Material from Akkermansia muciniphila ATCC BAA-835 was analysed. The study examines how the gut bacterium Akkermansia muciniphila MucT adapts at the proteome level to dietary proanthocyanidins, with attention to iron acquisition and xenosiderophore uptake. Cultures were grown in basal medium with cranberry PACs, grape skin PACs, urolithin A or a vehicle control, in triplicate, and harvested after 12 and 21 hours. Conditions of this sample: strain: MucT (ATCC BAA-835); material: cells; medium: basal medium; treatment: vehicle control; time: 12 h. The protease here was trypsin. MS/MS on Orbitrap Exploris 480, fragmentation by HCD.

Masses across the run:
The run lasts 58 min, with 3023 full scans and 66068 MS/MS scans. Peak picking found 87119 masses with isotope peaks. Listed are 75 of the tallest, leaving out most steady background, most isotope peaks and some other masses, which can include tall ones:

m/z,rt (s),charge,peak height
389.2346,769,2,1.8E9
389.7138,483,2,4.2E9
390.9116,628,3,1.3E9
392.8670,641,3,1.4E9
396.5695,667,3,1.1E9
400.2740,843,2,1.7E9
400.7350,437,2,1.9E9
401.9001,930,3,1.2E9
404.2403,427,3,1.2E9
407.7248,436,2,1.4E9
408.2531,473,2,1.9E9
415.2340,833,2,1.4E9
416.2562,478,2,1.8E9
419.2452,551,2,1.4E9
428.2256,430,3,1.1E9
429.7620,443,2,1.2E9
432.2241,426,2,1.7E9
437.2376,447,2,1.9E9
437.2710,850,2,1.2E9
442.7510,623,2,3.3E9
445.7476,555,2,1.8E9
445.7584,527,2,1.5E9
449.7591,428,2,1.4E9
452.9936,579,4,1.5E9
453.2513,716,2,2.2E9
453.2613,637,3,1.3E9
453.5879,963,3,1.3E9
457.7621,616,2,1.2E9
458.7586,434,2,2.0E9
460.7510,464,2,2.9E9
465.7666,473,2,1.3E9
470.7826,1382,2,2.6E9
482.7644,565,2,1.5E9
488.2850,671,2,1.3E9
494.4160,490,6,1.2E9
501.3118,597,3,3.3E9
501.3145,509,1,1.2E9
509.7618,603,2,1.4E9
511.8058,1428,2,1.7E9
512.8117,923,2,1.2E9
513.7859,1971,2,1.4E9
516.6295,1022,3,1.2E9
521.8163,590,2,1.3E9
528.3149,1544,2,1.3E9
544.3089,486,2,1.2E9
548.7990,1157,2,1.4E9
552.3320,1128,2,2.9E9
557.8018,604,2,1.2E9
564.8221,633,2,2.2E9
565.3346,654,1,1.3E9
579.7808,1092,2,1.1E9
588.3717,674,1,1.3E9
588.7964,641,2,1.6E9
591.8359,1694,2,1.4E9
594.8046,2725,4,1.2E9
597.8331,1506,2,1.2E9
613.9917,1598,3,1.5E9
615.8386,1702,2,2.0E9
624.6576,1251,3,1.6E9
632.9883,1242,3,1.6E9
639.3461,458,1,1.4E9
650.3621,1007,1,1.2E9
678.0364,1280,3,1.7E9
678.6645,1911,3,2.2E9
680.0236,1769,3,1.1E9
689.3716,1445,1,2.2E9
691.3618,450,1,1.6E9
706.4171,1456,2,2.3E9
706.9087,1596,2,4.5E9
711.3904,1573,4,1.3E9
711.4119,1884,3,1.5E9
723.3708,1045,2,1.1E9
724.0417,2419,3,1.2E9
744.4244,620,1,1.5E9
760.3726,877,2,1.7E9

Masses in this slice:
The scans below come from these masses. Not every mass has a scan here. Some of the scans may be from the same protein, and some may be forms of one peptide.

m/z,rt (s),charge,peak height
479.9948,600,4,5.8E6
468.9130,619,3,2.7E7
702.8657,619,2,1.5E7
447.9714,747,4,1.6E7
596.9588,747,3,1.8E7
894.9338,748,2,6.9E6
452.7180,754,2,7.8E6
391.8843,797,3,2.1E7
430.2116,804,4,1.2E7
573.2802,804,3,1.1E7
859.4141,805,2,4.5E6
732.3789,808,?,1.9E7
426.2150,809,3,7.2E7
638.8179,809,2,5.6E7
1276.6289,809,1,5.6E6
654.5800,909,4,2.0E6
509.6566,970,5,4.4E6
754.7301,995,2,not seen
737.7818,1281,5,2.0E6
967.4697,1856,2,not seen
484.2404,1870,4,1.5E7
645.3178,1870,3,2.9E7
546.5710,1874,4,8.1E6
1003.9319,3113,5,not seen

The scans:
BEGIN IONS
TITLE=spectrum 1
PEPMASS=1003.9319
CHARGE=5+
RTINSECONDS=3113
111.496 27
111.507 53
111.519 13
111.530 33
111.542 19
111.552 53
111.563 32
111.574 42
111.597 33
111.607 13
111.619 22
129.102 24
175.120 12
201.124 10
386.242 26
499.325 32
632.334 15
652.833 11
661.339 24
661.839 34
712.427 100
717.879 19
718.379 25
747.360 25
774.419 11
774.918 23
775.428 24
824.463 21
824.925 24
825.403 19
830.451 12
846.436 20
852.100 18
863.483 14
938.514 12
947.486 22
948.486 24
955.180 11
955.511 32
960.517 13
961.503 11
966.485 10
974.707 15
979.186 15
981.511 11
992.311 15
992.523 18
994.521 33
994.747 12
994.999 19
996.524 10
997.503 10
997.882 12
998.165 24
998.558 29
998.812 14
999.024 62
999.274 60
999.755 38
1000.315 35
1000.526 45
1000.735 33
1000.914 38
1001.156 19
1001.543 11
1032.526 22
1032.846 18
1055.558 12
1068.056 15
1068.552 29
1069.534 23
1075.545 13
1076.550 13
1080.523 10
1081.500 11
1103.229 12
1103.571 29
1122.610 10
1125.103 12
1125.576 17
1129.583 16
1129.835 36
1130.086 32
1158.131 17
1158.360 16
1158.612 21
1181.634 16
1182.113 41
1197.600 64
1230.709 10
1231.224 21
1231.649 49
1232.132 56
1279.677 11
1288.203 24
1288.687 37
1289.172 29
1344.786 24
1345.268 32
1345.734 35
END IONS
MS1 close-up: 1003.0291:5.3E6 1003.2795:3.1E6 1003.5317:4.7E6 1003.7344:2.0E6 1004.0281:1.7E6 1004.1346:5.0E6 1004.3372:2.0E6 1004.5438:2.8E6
Possible sequences: no peptide assigned
Several fragments fit a peptide of similar m/z: GFNNTRFQDKILIVNLSQLERVFEAGATVDENTLR (4+, m/z 1002.78): y1 175.120, y5 632.334, y6 747.360, y7 846.436, y8 947.486, y10 1075.545

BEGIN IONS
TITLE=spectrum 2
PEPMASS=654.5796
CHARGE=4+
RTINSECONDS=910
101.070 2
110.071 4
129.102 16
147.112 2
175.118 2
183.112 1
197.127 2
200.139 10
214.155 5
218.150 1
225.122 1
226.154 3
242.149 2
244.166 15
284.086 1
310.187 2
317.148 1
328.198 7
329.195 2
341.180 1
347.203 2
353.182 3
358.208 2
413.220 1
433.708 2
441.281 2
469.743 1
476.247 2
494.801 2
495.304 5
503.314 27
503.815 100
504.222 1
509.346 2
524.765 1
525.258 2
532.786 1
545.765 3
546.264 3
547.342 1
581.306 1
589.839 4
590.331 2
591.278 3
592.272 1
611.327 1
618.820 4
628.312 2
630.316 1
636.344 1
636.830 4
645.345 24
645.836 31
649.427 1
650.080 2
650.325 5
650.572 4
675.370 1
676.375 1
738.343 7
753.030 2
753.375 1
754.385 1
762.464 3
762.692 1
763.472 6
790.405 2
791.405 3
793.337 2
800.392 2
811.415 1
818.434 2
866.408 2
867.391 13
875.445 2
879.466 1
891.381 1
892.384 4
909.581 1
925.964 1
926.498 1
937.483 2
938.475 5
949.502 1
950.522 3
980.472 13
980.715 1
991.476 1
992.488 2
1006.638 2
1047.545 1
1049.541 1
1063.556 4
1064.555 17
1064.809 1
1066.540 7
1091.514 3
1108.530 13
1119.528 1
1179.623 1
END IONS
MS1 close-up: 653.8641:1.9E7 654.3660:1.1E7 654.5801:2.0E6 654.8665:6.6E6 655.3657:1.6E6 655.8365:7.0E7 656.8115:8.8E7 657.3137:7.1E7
Possible sequences: {"REDLNHTGAHKLNHC[+71.0371]MGEGLLAK": "tentative"}
From: Tryptophan synthase beta chain (trpB, B2UM74), if the peptide is right
Assignments:
110.071 immonium H
129.102 y1-H2O
147.112 y1
200.139 y2-H2O
218.150 y2
433.708 b7++
628.312 b5
630.316 b11++
650.080 precursor-H2O++++
650.325 precursor-NH3++++
650.572 precursor-NH3++++ isotope
811.415 y14++
818.434 y8
866.408 b7
875.445 y16++
925.964 y17++
992.488 y9

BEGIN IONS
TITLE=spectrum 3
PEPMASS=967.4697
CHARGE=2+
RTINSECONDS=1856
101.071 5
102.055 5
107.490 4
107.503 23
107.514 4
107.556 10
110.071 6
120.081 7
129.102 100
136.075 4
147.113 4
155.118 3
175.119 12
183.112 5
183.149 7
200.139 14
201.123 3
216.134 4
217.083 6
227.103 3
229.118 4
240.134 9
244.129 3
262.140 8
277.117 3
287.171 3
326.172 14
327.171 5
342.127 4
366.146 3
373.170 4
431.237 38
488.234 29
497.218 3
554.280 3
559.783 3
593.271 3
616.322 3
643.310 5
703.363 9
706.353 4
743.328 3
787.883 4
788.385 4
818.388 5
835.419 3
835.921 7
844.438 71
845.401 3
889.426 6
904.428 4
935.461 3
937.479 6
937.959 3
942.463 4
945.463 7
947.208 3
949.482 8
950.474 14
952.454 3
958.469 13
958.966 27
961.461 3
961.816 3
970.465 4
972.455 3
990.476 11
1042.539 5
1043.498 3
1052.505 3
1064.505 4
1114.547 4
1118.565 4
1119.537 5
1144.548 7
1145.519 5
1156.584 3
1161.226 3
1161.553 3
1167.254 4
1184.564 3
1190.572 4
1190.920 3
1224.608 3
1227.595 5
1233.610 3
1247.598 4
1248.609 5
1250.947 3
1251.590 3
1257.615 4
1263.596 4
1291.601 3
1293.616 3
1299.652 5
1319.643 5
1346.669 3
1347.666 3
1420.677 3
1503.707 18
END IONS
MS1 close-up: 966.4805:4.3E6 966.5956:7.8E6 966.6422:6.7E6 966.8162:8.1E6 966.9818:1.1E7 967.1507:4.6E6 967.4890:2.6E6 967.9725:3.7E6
Possible sequences: {"MDLHTYLRNFPDAQGR": "confident"}
From: Tryptophan synthase beta chain (trpB, B2UM74)
Assignments:
101.071 immonium Q
110.071 immonium H
120.081 immonium F
136.075 immonium Y
175.119 y1
431.237 y4
497.218 b4
643.310 y6
835.921 y14-NH3++
844.438 y14++
904.428 y8
958.469 precursor-H2O++
958.966 precursor-NH3++
1043.498 y9-NH3
1144.548 b9
1156.584 y10-NH3
1319.643 y11-NH3
1503.707 b12

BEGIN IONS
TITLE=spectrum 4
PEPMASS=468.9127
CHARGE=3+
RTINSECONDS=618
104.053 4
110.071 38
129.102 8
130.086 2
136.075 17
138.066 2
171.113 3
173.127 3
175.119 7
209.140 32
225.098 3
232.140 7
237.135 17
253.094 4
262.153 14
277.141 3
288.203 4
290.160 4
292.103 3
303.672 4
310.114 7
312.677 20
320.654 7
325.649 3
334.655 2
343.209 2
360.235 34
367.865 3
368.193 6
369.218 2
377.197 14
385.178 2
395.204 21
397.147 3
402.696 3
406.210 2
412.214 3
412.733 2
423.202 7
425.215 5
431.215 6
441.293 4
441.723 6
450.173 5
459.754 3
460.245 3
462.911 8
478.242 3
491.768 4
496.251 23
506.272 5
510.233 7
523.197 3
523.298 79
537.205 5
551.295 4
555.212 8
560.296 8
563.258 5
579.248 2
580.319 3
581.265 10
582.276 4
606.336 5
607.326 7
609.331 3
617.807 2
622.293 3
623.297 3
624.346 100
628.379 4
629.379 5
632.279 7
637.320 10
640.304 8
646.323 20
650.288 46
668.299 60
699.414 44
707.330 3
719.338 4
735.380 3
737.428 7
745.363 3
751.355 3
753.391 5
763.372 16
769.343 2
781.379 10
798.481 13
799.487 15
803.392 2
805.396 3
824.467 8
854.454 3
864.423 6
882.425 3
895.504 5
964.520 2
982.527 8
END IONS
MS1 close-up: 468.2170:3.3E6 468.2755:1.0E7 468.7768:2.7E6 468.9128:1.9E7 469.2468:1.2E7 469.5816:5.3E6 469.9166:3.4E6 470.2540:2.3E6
Possible sequences: {"LGDHSASITYGRK": "confident"}
From: Tryptophan synthase beta chain (trpB, B2UM74)
Assignments:
110.071 immonium H
129.102 y1-H2O
130.086 y1-NH3
136.075 immonium Y
171.113 b2
225.098 internal HS
253.094 internal DH
262.153 y4++
303.672 y5-H2O++
310.114 internal GDH
312.677 y5++
325.649 b7-H2O++
334.655 b7++
343.209 y3-NH3
360.235 y3
369.218 y6++
397.147 internal GDHS
412.733 y7++
423.202 b4
431.215 y12+++
441.723 b9++
462.911 precursor-H2O+++
478.242 internal TYGR
491.768 y9++
506.272 y4-NH3
510.233 b5
523.298 y4
551.295 y10-H2O++
560.296 y10++
563.258 b6-H2O
581.265 b6
606.336 y5-H2O
607.326 y5-NH3
617.807 y11++
624.346 y5
637.320 y12-H2O++
640.304 a7
646.323 y12++
650.288 b7-H2O
668.299 b7
737.428 y6
753.391 a8
763.372 b8-H2O
781.379 b8
824.467 y7
864.423 b9-H2O
882.425 b9
895.504 y8
964.520 y9-H2O
982.527 y9
Likely co-fragmented peptide: HVASGPLVR (2+, m/z 468.27): y1 175.119, b2 237.135, b4 395.204, y6 628.379, y7 699.414, y8 798.481

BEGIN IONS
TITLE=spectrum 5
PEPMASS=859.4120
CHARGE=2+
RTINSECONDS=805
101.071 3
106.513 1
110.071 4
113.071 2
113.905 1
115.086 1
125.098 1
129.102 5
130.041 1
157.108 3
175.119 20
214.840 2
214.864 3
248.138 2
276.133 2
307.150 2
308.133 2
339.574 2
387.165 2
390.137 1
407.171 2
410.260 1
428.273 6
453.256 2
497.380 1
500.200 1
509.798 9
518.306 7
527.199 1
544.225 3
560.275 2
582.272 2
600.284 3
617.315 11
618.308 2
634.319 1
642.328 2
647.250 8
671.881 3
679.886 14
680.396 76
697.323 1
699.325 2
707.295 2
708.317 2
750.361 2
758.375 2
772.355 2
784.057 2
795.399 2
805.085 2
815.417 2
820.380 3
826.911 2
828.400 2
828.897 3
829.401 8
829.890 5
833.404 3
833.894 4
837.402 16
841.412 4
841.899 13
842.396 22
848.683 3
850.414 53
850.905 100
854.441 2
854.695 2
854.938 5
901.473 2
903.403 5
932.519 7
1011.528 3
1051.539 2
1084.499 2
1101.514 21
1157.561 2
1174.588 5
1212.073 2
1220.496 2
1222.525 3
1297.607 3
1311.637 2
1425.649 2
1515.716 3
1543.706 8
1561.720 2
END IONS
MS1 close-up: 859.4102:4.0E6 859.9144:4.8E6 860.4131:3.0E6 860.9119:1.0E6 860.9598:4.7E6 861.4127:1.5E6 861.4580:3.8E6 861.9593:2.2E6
Possible sequences: {"QFQGRPTPVYHCER": "fairly confident"}
From: Tryptophan synthase beta chain (trpB, B2UM74)
Assignments:
101.071 a1
110.071 immonium H
157.108 y1-H2O
175.119 y1
248.138 a2
276.133 b2
387.165 b3-NH3
390.137 y3-NH3
407.171 y3
527.199 y4-NH3
544.225 y4
600.284 b5-NH3
617.315 b5
699.325 b12-NH3++
707.295 y5
772.355 b13++
795.399 y13++
815.417 b7
850.414 precursor-H2O++
850.905 precursor-NH3++
903.403 y7
1011.528 b9
1084.499 y9-NH3
1101.514 y9
1157.561 b10-NH3
1174.588 b10
1297.607 y11-NH3
1311.637 b11
1425.649 y12-NH3
1515.716 a13
1543.706 b13

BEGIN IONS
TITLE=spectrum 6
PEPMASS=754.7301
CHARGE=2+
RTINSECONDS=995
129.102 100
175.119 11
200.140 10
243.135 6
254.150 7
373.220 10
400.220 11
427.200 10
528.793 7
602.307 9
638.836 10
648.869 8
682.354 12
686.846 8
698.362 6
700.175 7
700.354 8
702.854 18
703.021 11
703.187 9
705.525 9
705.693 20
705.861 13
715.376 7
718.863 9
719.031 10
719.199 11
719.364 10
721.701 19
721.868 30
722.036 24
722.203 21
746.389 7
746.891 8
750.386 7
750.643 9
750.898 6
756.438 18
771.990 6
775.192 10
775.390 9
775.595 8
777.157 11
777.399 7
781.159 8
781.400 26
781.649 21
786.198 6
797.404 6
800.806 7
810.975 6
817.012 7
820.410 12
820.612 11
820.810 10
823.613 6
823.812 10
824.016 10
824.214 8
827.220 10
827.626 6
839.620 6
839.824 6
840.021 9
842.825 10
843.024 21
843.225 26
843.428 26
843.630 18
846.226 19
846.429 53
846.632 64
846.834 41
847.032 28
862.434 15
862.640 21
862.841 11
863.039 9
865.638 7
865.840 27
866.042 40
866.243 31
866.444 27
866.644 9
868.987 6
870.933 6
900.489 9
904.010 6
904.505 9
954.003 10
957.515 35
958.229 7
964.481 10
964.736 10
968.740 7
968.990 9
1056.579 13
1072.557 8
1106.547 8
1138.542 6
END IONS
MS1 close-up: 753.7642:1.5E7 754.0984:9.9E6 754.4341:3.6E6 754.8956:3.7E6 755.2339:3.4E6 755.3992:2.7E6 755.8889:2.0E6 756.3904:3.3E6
Possible sequences: unassigned

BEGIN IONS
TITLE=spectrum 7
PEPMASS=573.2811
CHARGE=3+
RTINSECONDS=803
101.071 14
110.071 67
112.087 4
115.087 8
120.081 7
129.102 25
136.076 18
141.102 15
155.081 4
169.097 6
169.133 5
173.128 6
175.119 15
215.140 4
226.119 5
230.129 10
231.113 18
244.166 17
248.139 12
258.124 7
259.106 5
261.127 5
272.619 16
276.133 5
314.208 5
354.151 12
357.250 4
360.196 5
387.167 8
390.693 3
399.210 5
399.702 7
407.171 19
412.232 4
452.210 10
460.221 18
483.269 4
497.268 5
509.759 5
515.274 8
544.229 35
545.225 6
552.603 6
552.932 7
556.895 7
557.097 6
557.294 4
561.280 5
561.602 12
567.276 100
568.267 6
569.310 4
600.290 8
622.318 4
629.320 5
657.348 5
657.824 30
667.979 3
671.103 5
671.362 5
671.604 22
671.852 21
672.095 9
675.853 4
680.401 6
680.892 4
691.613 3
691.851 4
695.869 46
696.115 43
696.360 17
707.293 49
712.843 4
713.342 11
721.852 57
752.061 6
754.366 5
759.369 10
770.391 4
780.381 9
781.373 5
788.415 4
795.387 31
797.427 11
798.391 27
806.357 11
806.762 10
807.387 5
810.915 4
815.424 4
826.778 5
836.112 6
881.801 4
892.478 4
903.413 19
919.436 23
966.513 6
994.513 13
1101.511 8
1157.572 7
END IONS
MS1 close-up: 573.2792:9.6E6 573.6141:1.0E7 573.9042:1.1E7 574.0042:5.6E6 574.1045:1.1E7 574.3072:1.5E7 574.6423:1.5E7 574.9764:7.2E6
The same neutral mass as scan 5, in a different charge state and at about the same time. The peaks in common include scan 5's b7, y1, y3, y4, y5, y7, y9 and y13++.
Possible sequences: {"QFQGRPTPVYHCER": "confident"}
From: Tryptophan synthase beta chain (trpB, B2UM74)
Assignments:
101.071 a1
110.071 immonium H
112.087 immonium R-NH3
120.081 immonium F
136.076 immonium Y
175.119 y1
248.139 a2
258.124 b2-H2O
259.106 b2-NH3
272.619 y4++
276.133 b2
354.151 y5++
387.167 b3-NH3
399.210 b7-H2O++
399.702 b7-NH3++
407.171 y3
412.232 internal GRPT
452.210 y7++
497.268 b9-H2O++
544.229 y4
567.276 precursor-H2O+++
600.290 b5-NH3
657.824 y11++
696.360 b6-H2O
707.293 y5
712.843 y12-H2O++
713.342 y12-NH3++
721.852 y12++
795.387 y13++
798.391 b7-NH3
806.357 y6
815.424 b7
903.413 y7
994.513 b9-NH3
1101.511 y9
1157.572 b10-NH3

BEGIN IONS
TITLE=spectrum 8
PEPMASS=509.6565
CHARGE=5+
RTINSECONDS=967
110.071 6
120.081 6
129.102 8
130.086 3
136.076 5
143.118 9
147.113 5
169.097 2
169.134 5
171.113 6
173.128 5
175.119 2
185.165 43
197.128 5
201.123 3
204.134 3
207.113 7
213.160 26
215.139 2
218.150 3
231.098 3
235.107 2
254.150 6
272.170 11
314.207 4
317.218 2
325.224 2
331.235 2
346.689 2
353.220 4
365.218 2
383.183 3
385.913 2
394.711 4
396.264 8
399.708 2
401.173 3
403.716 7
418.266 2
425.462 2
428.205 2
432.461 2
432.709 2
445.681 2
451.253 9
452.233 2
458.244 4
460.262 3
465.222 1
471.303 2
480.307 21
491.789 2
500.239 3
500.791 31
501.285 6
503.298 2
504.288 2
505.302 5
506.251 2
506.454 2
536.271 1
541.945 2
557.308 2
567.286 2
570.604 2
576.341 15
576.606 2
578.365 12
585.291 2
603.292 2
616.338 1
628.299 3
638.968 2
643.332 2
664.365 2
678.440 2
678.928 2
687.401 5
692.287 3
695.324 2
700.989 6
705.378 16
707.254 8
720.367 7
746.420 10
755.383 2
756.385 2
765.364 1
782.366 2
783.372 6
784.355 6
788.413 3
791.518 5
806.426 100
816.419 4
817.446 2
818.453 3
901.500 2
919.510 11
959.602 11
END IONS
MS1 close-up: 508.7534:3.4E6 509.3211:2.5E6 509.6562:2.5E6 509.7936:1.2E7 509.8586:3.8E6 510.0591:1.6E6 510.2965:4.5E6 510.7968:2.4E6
Possible sequences: {"REDLNHTGAHKLNHCMGEGLLAK": "fairly confident"}
From: Tryptophan synthase beta chain (trpB, B2UM74)
Assignments:
110.071 immonium H
129.102 y1-H2O
130.086 y1-NH3
147.113 y1
201.123 y2-NH3
218.150 y2
314.207 y3-NH3
331.235 y3
383.183 b6++
401.173 b3
452.233 y9-H2O++
458.244 b12+++
506.251 precursor-NH3^5
506.454 precursor-NH3^5 isotope
541.945 b14+++
628.299 b5
638.968 b17+++
643.332 y12++
687.401 y7
700.989 b19+++
765.364 b6
818.453 y8

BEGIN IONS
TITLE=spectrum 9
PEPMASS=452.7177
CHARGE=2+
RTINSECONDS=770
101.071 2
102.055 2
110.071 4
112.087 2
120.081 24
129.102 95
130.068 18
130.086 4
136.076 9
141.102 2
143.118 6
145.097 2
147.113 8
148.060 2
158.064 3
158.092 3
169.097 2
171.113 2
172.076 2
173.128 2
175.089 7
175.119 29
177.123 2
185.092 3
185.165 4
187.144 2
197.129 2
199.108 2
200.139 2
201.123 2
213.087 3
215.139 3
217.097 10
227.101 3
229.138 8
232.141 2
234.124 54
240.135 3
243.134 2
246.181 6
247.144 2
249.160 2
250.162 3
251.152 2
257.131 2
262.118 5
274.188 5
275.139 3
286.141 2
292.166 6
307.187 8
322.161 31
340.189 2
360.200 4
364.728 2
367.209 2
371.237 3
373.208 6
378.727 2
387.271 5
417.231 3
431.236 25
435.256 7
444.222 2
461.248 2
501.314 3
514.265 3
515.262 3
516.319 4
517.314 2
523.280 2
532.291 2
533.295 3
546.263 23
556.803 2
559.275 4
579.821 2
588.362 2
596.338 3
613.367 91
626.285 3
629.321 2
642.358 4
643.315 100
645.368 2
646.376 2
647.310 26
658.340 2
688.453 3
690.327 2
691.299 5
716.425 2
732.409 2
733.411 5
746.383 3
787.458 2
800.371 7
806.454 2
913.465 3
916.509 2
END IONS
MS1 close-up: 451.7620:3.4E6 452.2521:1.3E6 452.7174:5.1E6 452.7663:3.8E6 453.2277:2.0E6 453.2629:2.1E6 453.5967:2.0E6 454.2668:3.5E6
Against scan 3, this peptide measures about 1029.50 Da lighter. Shared peaks include scan 3's y1, y4 and y6.
Possible sequences: {"NFPDAQGR": "confident"}
From: Tryptophan synthase beta chain (trpB, B2UM74)
Assignments:
101.071 immonium Q
112.087 immonium R-NH3
120.081 immonium F
158.092 y1-NH3
175.119 y1
232.141 y2
234.124 a2
262.118 b2
322.161 y6++
360.200 y3
431.236 y4
546.263 y5
626.285 y6-NH3
643.315 y6

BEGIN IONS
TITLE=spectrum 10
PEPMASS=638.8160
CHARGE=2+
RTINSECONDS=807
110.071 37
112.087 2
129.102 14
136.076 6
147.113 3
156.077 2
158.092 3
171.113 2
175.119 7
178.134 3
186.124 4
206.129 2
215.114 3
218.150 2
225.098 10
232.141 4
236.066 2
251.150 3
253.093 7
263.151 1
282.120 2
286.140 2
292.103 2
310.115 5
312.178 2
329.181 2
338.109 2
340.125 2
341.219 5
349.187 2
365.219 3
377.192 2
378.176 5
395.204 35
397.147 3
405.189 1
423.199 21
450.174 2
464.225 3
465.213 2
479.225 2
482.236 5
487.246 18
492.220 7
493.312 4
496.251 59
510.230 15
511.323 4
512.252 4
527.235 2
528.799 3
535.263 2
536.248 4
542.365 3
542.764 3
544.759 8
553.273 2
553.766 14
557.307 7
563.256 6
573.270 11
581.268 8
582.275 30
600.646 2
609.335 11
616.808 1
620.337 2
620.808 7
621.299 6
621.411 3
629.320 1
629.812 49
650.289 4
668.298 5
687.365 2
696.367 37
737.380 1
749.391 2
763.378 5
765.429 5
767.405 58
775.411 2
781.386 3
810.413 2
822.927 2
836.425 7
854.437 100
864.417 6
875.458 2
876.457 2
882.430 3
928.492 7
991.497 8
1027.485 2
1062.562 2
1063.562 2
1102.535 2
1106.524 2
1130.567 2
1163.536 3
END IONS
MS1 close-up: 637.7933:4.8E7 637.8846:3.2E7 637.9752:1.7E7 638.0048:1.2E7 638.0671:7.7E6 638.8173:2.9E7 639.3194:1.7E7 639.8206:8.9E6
Compared with scan 4, this peptide measures about 128.10 Da lighter. The peaks in common include scan 4's b2, b4, b5, b6, b7, b8 and b9. Moved by the same mass: that scan's y3 to 232.141 (y2 here), y4 to 395.204 (y3 here), y5 to 496.251 (y4 here), y6 to 609.335 (y5 here), y7 to 696.367 (y6 here).
Possible sequences: {"LGDHSASITYGR": "confident"}
From: Tryptophan synthase beta chain (trpB, B2UM74)
Assignments:
110.071 immonium H
112.087 immonium R-NH3
136.076 immonium Y
158.092 y1-NH3
171.113 b2
175.119 y1
215.114 y2-NH3
225.098 internal HS
232.141 y2
253.093 internal DH
286.140 b3
310.115 internal GDH
340.125 internal DHS
377.192 y3-H2O
378.176 y3-NH3
395.204 y3
397.147 internal GDHS
405.189 b4-H2O
423.199 b4
479.225 y4-NH3
482.236 a5
487.246 y9-H2O++
492.220 b5-H2O
496.251 y4
510.230 b5
544.759 y10-H2O++
553.273 a6
553.766 y10++
563.256 b6-H2O
573.270 y11-H2O++
581.268 b6
582.275 y11++
609.335 y5
629.812 precursor-H2O++
650.289 b7-H2O
668.298 b7
696.367 y6
749.391 y7-H2O
763.378 b8-H2O
767.405 y7
781.386 b8
836.425 y8-H2O
854.437 y8
864.417 b9-H2O
882.430 b9
991.497 y9
1027.485 b10-H2O
1106.524 y10
1163.536 y11

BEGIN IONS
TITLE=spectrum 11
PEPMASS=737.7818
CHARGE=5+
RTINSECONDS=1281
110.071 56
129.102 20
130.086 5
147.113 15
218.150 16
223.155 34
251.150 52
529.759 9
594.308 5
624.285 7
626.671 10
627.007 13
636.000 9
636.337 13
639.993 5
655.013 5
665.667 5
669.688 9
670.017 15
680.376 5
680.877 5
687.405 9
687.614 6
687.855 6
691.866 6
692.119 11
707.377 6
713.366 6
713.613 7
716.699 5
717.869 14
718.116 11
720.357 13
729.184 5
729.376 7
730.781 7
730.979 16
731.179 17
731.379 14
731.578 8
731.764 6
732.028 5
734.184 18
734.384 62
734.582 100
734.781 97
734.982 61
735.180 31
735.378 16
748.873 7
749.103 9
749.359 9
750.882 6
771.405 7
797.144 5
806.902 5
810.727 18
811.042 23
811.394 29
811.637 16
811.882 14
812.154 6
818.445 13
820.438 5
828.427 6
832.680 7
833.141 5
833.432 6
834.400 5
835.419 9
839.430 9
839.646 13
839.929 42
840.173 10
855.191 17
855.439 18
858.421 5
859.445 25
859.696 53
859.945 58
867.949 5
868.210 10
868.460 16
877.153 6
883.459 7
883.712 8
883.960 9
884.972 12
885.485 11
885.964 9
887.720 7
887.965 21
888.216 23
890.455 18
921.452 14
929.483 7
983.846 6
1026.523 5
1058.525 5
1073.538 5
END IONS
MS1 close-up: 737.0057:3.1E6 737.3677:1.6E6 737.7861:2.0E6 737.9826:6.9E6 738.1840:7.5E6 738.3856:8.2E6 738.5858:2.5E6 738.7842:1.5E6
Relative to scan 8, the neutral mass is about 1140.63 Da heavier. The peaks in common include that scan's y1, y2, y7 and y8.
Possible sequences: {"HLGTSQIYLKREDLNHTGAHKLNHCMGEGLLAK": "fairly confident"}
From: Tryptophan synthase beta chain (trpB, B2UM74)
Assignments:
110.071 immonium H
129.102 y1-H2O
130.086 y1-NH3
147.113 y1
218.150 y2
223.155 a2
251.150 b2
529.759 y10++
636.000 b16+++
636.337 b16+++ isotope
669.688 b17+++
670.017 b17+++ isotope
687.405 y7
707.377 y13++
734.184 precursor-H2O^5
734.384 precursor-NH3^5
734.582 precursor-NH3^5 isotope
734.781 precursor-NH3^5 2nd isotope
734.982 precursor-NH3^5 3rd isotope
771.405 b13++
818.445 y8
839.929 y16++
884.972 b15++
890.455 y17++
921.452 y9
1058.525 y10

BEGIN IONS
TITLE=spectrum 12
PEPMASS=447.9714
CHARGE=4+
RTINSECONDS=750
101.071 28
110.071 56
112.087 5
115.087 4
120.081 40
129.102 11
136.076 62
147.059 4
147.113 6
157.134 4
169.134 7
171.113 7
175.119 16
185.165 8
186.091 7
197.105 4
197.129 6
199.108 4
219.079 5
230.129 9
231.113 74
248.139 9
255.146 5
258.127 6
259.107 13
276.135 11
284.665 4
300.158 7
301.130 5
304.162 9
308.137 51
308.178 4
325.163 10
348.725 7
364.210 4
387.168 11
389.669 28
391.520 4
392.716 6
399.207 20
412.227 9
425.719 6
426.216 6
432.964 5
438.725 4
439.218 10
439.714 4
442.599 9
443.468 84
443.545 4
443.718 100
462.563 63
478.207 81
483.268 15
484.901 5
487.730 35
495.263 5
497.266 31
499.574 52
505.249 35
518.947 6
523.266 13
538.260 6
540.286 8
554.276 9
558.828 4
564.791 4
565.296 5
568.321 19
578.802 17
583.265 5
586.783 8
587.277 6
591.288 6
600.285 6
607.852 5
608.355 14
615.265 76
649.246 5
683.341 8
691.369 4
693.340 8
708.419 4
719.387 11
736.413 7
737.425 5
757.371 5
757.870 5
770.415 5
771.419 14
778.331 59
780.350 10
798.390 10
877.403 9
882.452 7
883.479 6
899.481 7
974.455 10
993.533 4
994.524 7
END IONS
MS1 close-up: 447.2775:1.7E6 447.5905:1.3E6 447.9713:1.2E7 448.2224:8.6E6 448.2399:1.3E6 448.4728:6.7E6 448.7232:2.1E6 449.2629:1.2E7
Compared with scan 7, the neutral mass is about 71.04 Da heavier. Recurring here: that scan's b2 and y1. Shifted by that mass, divided by the ion's charge: scan 7's y3 to 478.207, y4 to 615.265, y4++ to 308.137, y5 to 778.331, y5++ to 389.669.
Possible sequences: {"QFQGRPTPVYHC[+71.0371]ER": "fairly confident"}
From: Tryptophan synthase beta chain (trpB, B2UM74)
Assignments:
101.071 a1
110.071 immonium H
112.087 immonium R-NH3
120.081 immonium F
136.076 immonium Y
169.134 internal PV-CO
171.113 internal PT-CO
175.119 y1
197.129 internal PV
199.108 internal PT
248.139 a2
258.127 b2-H2O
259.107 b2-NH3
276.135 b2
300.158 b5-H2O++
301.130 internal YH
304.162 y2
308.137 y4++
387.168 b3-NH3
389.669 y5++
391.520 y9+++
399.207 b7-H2O++
443.468 precursor-H2O++++
443.718 precursor-NH3++++
462.563 y11+++
478.207 y3
487.730 y7++
497.266 b9-H2O++
505.249 y12+++
538.260 y8++
554.276 y13+++
578.802 b10-H2O++
586.783 y9++
600.285 b5-NH3
615.265 y4
693.340 y11++
757.371 y12++
757.870 y12++ isotope
778.331 y5
798.390 b7-NH3
877.403 y6
974.455 y7
993.533 b9-H2O
994.524 b9-NH3

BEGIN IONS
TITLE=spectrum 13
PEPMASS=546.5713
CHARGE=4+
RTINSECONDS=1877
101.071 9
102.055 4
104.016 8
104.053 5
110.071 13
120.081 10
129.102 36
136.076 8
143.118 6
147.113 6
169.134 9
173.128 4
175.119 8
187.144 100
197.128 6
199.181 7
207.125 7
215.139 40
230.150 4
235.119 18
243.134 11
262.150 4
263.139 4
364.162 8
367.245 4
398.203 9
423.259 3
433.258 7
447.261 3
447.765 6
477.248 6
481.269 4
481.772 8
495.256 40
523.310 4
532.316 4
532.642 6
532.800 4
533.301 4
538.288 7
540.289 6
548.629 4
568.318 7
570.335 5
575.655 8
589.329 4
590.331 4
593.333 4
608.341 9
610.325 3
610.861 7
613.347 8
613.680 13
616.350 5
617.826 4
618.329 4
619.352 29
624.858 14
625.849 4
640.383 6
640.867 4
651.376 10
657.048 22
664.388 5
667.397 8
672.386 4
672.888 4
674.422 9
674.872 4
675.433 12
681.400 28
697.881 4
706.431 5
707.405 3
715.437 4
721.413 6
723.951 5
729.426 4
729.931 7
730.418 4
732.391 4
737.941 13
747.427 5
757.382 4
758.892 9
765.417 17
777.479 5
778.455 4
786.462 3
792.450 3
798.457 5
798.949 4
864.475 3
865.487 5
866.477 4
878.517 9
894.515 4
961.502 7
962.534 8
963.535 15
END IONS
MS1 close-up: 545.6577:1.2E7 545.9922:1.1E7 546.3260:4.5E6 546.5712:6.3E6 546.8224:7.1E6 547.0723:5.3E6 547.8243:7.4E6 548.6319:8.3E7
Possible sequences: {"TLLPRIPEATKGNAIIPHEL": "fairly confident"}
From: 2-alkenal reductase (Amuc_0810, B2UQA8)
Assignments:
102.055 immonium E
110.071 immonium H
187.144 a2
197.128 b2-H2O
215.139 b2
243.134 y2-H2O
364.162 internal PHE
367.245 internal LPR
398.203 y3
477.248 y4-H2O
495.256 y4
590.331 y5-H2O
608.341 y5
610.861 b11++
619.352 y17+++
657.048 y18+++
721.413 y6
792.450 y7
963.535 y9
Likely co-fragmented peptide: LKVYVAPVNIDYIK (3+, m/z 545.66): y1 147.113, y3 423.259, y4 538.288, y5 651.376, b6 674.422, y6 765.417

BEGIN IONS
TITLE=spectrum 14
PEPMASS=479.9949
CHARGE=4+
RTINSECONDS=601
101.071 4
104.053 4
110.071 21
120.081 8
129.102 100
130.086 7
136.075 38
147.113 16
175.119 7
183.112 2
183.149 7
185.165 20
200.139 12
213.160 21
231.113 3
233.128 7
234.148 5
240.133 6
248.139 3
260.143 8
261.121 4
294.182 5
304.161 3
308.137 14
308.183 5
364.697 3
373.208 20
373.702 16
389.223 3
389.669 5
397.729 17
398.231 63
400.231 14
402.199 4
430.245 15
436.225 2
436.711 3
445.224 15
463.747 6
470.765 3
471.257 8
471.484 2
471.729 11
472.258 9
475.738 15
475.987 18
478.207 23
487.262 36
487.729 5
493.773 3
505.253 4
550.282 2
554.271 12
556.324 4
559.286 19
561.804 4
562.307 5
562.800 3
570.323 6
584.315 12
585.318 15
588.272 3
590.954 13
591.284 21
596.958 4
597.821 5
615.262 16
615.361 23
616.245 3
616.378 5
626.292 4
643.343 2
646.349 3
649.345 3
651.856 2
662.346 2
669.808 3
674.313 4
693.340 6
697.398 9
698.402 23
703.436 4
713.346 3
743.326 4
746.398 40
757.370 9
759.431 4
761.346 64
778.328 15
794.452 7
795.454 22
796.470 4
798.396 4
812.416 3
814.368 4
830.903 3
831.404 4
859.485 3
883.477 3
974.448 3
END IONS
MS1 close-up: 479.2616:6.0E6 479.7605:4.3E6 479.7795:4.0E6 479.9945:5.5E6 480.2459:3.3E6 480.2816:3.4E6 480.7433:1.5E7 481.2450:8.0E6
Relative to scan 12, the neutral mass is about 128.09 Da heavier. Shared peaks include that scan's y5, y5++, y7, y7++, y11++, y12++, y12+++ and y13+++.
Possible sequences: {"KQFQGRPTPVYHC[+71.0371]ER": "fairly confident"}
From: Tryptophan synthase beta chain (trpB, B2UM74)
Assignments:
101.071 immonium Q
110.071 immonium H
120.081 b2-H2O++
136.075 immonium Y
175.119 y1
240.133 b2-NH3
304.161 y2
308.137 y4++
364.697 b6-NH3++
373.208 b6++
389.669 y5++
463.747 b8-NH3++
472.258 b8++
475.738 precursor-NH3++++
475.987 precursor-NH3++++ isotope
478.207 y3
487.729 y7++
505.253 y12+++
554.271 y13+++
561.804 b10-NH3++
562.307 b10-NH3++ isotope
570.323 b10++
596.958 y14+++
615.262 y4
643.343 b11-NH3++
651.856 b11++
693.340 y11++
757.370 y12++
778.328 y5
798.396 b13-H2O++
830.903 y13++
831.404 y13++ isotope
974.448 y7

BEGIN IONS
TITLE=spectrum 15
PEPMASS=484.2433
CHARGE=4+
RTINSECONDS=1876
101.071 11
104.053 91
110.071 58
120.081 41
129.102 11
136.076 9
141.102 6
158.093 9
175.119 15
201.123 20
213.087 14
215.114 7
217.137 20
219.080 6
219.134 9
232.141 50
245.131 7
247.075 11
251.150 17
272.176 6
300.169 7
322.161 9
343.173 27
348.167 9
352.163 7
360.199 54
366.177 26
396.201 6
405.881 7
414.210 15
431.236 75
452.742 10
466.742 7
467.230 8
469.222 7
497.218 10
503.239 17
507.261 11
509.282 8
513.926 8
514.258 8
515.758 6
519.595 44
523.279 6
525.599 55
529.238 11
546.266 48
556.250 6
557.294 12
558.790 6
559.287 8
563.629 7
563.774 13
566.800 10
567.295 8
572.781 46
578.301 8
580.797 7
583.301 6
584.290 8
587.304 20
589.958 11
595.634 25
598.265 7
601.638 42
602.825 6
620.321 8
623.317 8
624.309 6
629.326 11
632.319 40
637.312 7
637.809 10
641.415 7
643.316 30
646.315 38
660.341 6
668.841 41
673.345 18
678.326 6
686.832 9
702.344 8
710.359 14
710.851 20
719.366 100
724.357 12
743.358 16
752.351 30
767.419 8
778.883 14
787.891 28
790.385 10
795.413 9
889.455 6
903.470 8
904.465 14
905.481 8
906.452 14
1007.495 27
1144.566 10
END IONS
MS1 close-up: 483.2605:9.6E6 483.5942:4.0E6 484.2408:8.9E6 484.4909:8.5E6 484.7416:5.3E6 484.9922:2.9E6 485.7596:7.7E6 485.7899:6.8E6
Same neutral mass as scan 3, at another charge and at about the same time. The peaks in common include that scan's b4, b9, y1, y4 and y6.
Possible sequences: {"MDLHTYLRNFPDAQGR": "fairly confident"}
From: Tryptophan synthase beta chain (trpB, B2UM74)
Assignments:
101.071 immonium Q
104.053 immonium M
110.071 immonium H
120.081 immonium F
136.076 immonium Y
158.093 y1-NH3
175.119 y1
213.087 internal PD
215.114 y2-NH3
219.080 a2
232.141 y2
247.075 b2
251.150 internal LH
322.161 y6++
343.173 y3-NH3
360.199 y3
366.177 internal DLH
414.210 y4-NH3
431.236 y4
469.222 a4
497.218 b4
515.758 b8++
525.599 y13+++
529.238 y5-NH3
546.266 y5
563.774 b9-H2O++
572.781 b9++
578.301 y10-H2O++
587.304 y10++
598.265 b5
601.638 y15+++
637.312 b10-H2O++
637.809 b10-NH3++
643.316 y6
646.315 b10++
668.841 y11++
710.359 y12-H2O++
710.851 y12-NH3++
719.366 y12++
752.351 b12++
787.891 y13++
790.385 y7
1144.566 b9

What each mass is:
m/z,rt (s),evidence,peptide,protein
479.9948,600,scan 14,KQFQGRPTPVYHC[+71.0371]ER,trpB
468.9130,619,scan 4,LGDHSASITYGRK,trpB
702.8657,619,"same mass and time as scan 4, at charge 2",LGDHSASITYGRK,trpB
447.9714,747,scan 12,QFQGRPTPVYHC[+71.0371]ER,trpB
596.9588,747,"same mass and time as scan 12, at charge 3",QFQGRPTPVYHC[+71.0371]ER,trpB
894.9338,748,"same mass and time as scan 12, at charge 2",QFQGRPTPVYHC[+71.0371]ER,trpB
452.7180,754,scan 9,NFPDAQGR,trpB
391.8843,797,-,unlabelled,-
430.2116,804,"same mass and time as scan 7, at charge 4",QFQGRPTPVYHCER,trpB
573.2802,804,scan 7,QFQGRPTPVYHCER,trpB
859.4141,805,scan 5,QFQGRPTPVYHCER,trpB
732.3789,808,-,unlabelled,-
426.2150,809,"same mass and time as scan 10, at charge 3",LGDHSASITYGR,trpB
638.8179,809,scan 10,LGDHSASITYGR,trpB
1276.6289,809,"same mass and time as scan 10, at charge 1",LGDHSASITYGR,trpB
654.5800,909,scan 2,REDLNHTGAHKLNHC[+71.0371]MGEGLLAK (only a guess),"trpB, if the peptide is right"
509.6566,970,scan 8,REDLNHTGAHKLNHCMGEGLLAK,trpB
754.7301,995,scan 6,unlabelled,-
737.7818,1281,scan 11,HLGTSQIYLKREDLNHTGAHKLNHCMGEGLLAK,trpB
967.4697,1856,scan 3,MDLHTYLRNFPDAQGR,trpB
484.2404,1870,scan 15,MDLHTYLRNFPDAQGR,trpB
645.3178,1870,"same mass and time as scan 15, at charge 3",MDLHTYLRNFPDAQGR,trpB
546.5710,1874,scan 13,TLLPRIPEATKGNAIIPHEL,2-alkenal reductase (B2UQA8)
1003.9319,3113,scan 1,unlabelled,-

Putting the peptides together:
- Scans 3, 4, 5, 7, 8, 9, 10, 11, 12, 14 and 15: 8 peptides of Tryptophan synthase beta chain (trpB, B2UM74). These scans cover residues 1-16, 58-72, 76-108 and 272-284 of its 407 residues. Scan 2 may belong here too.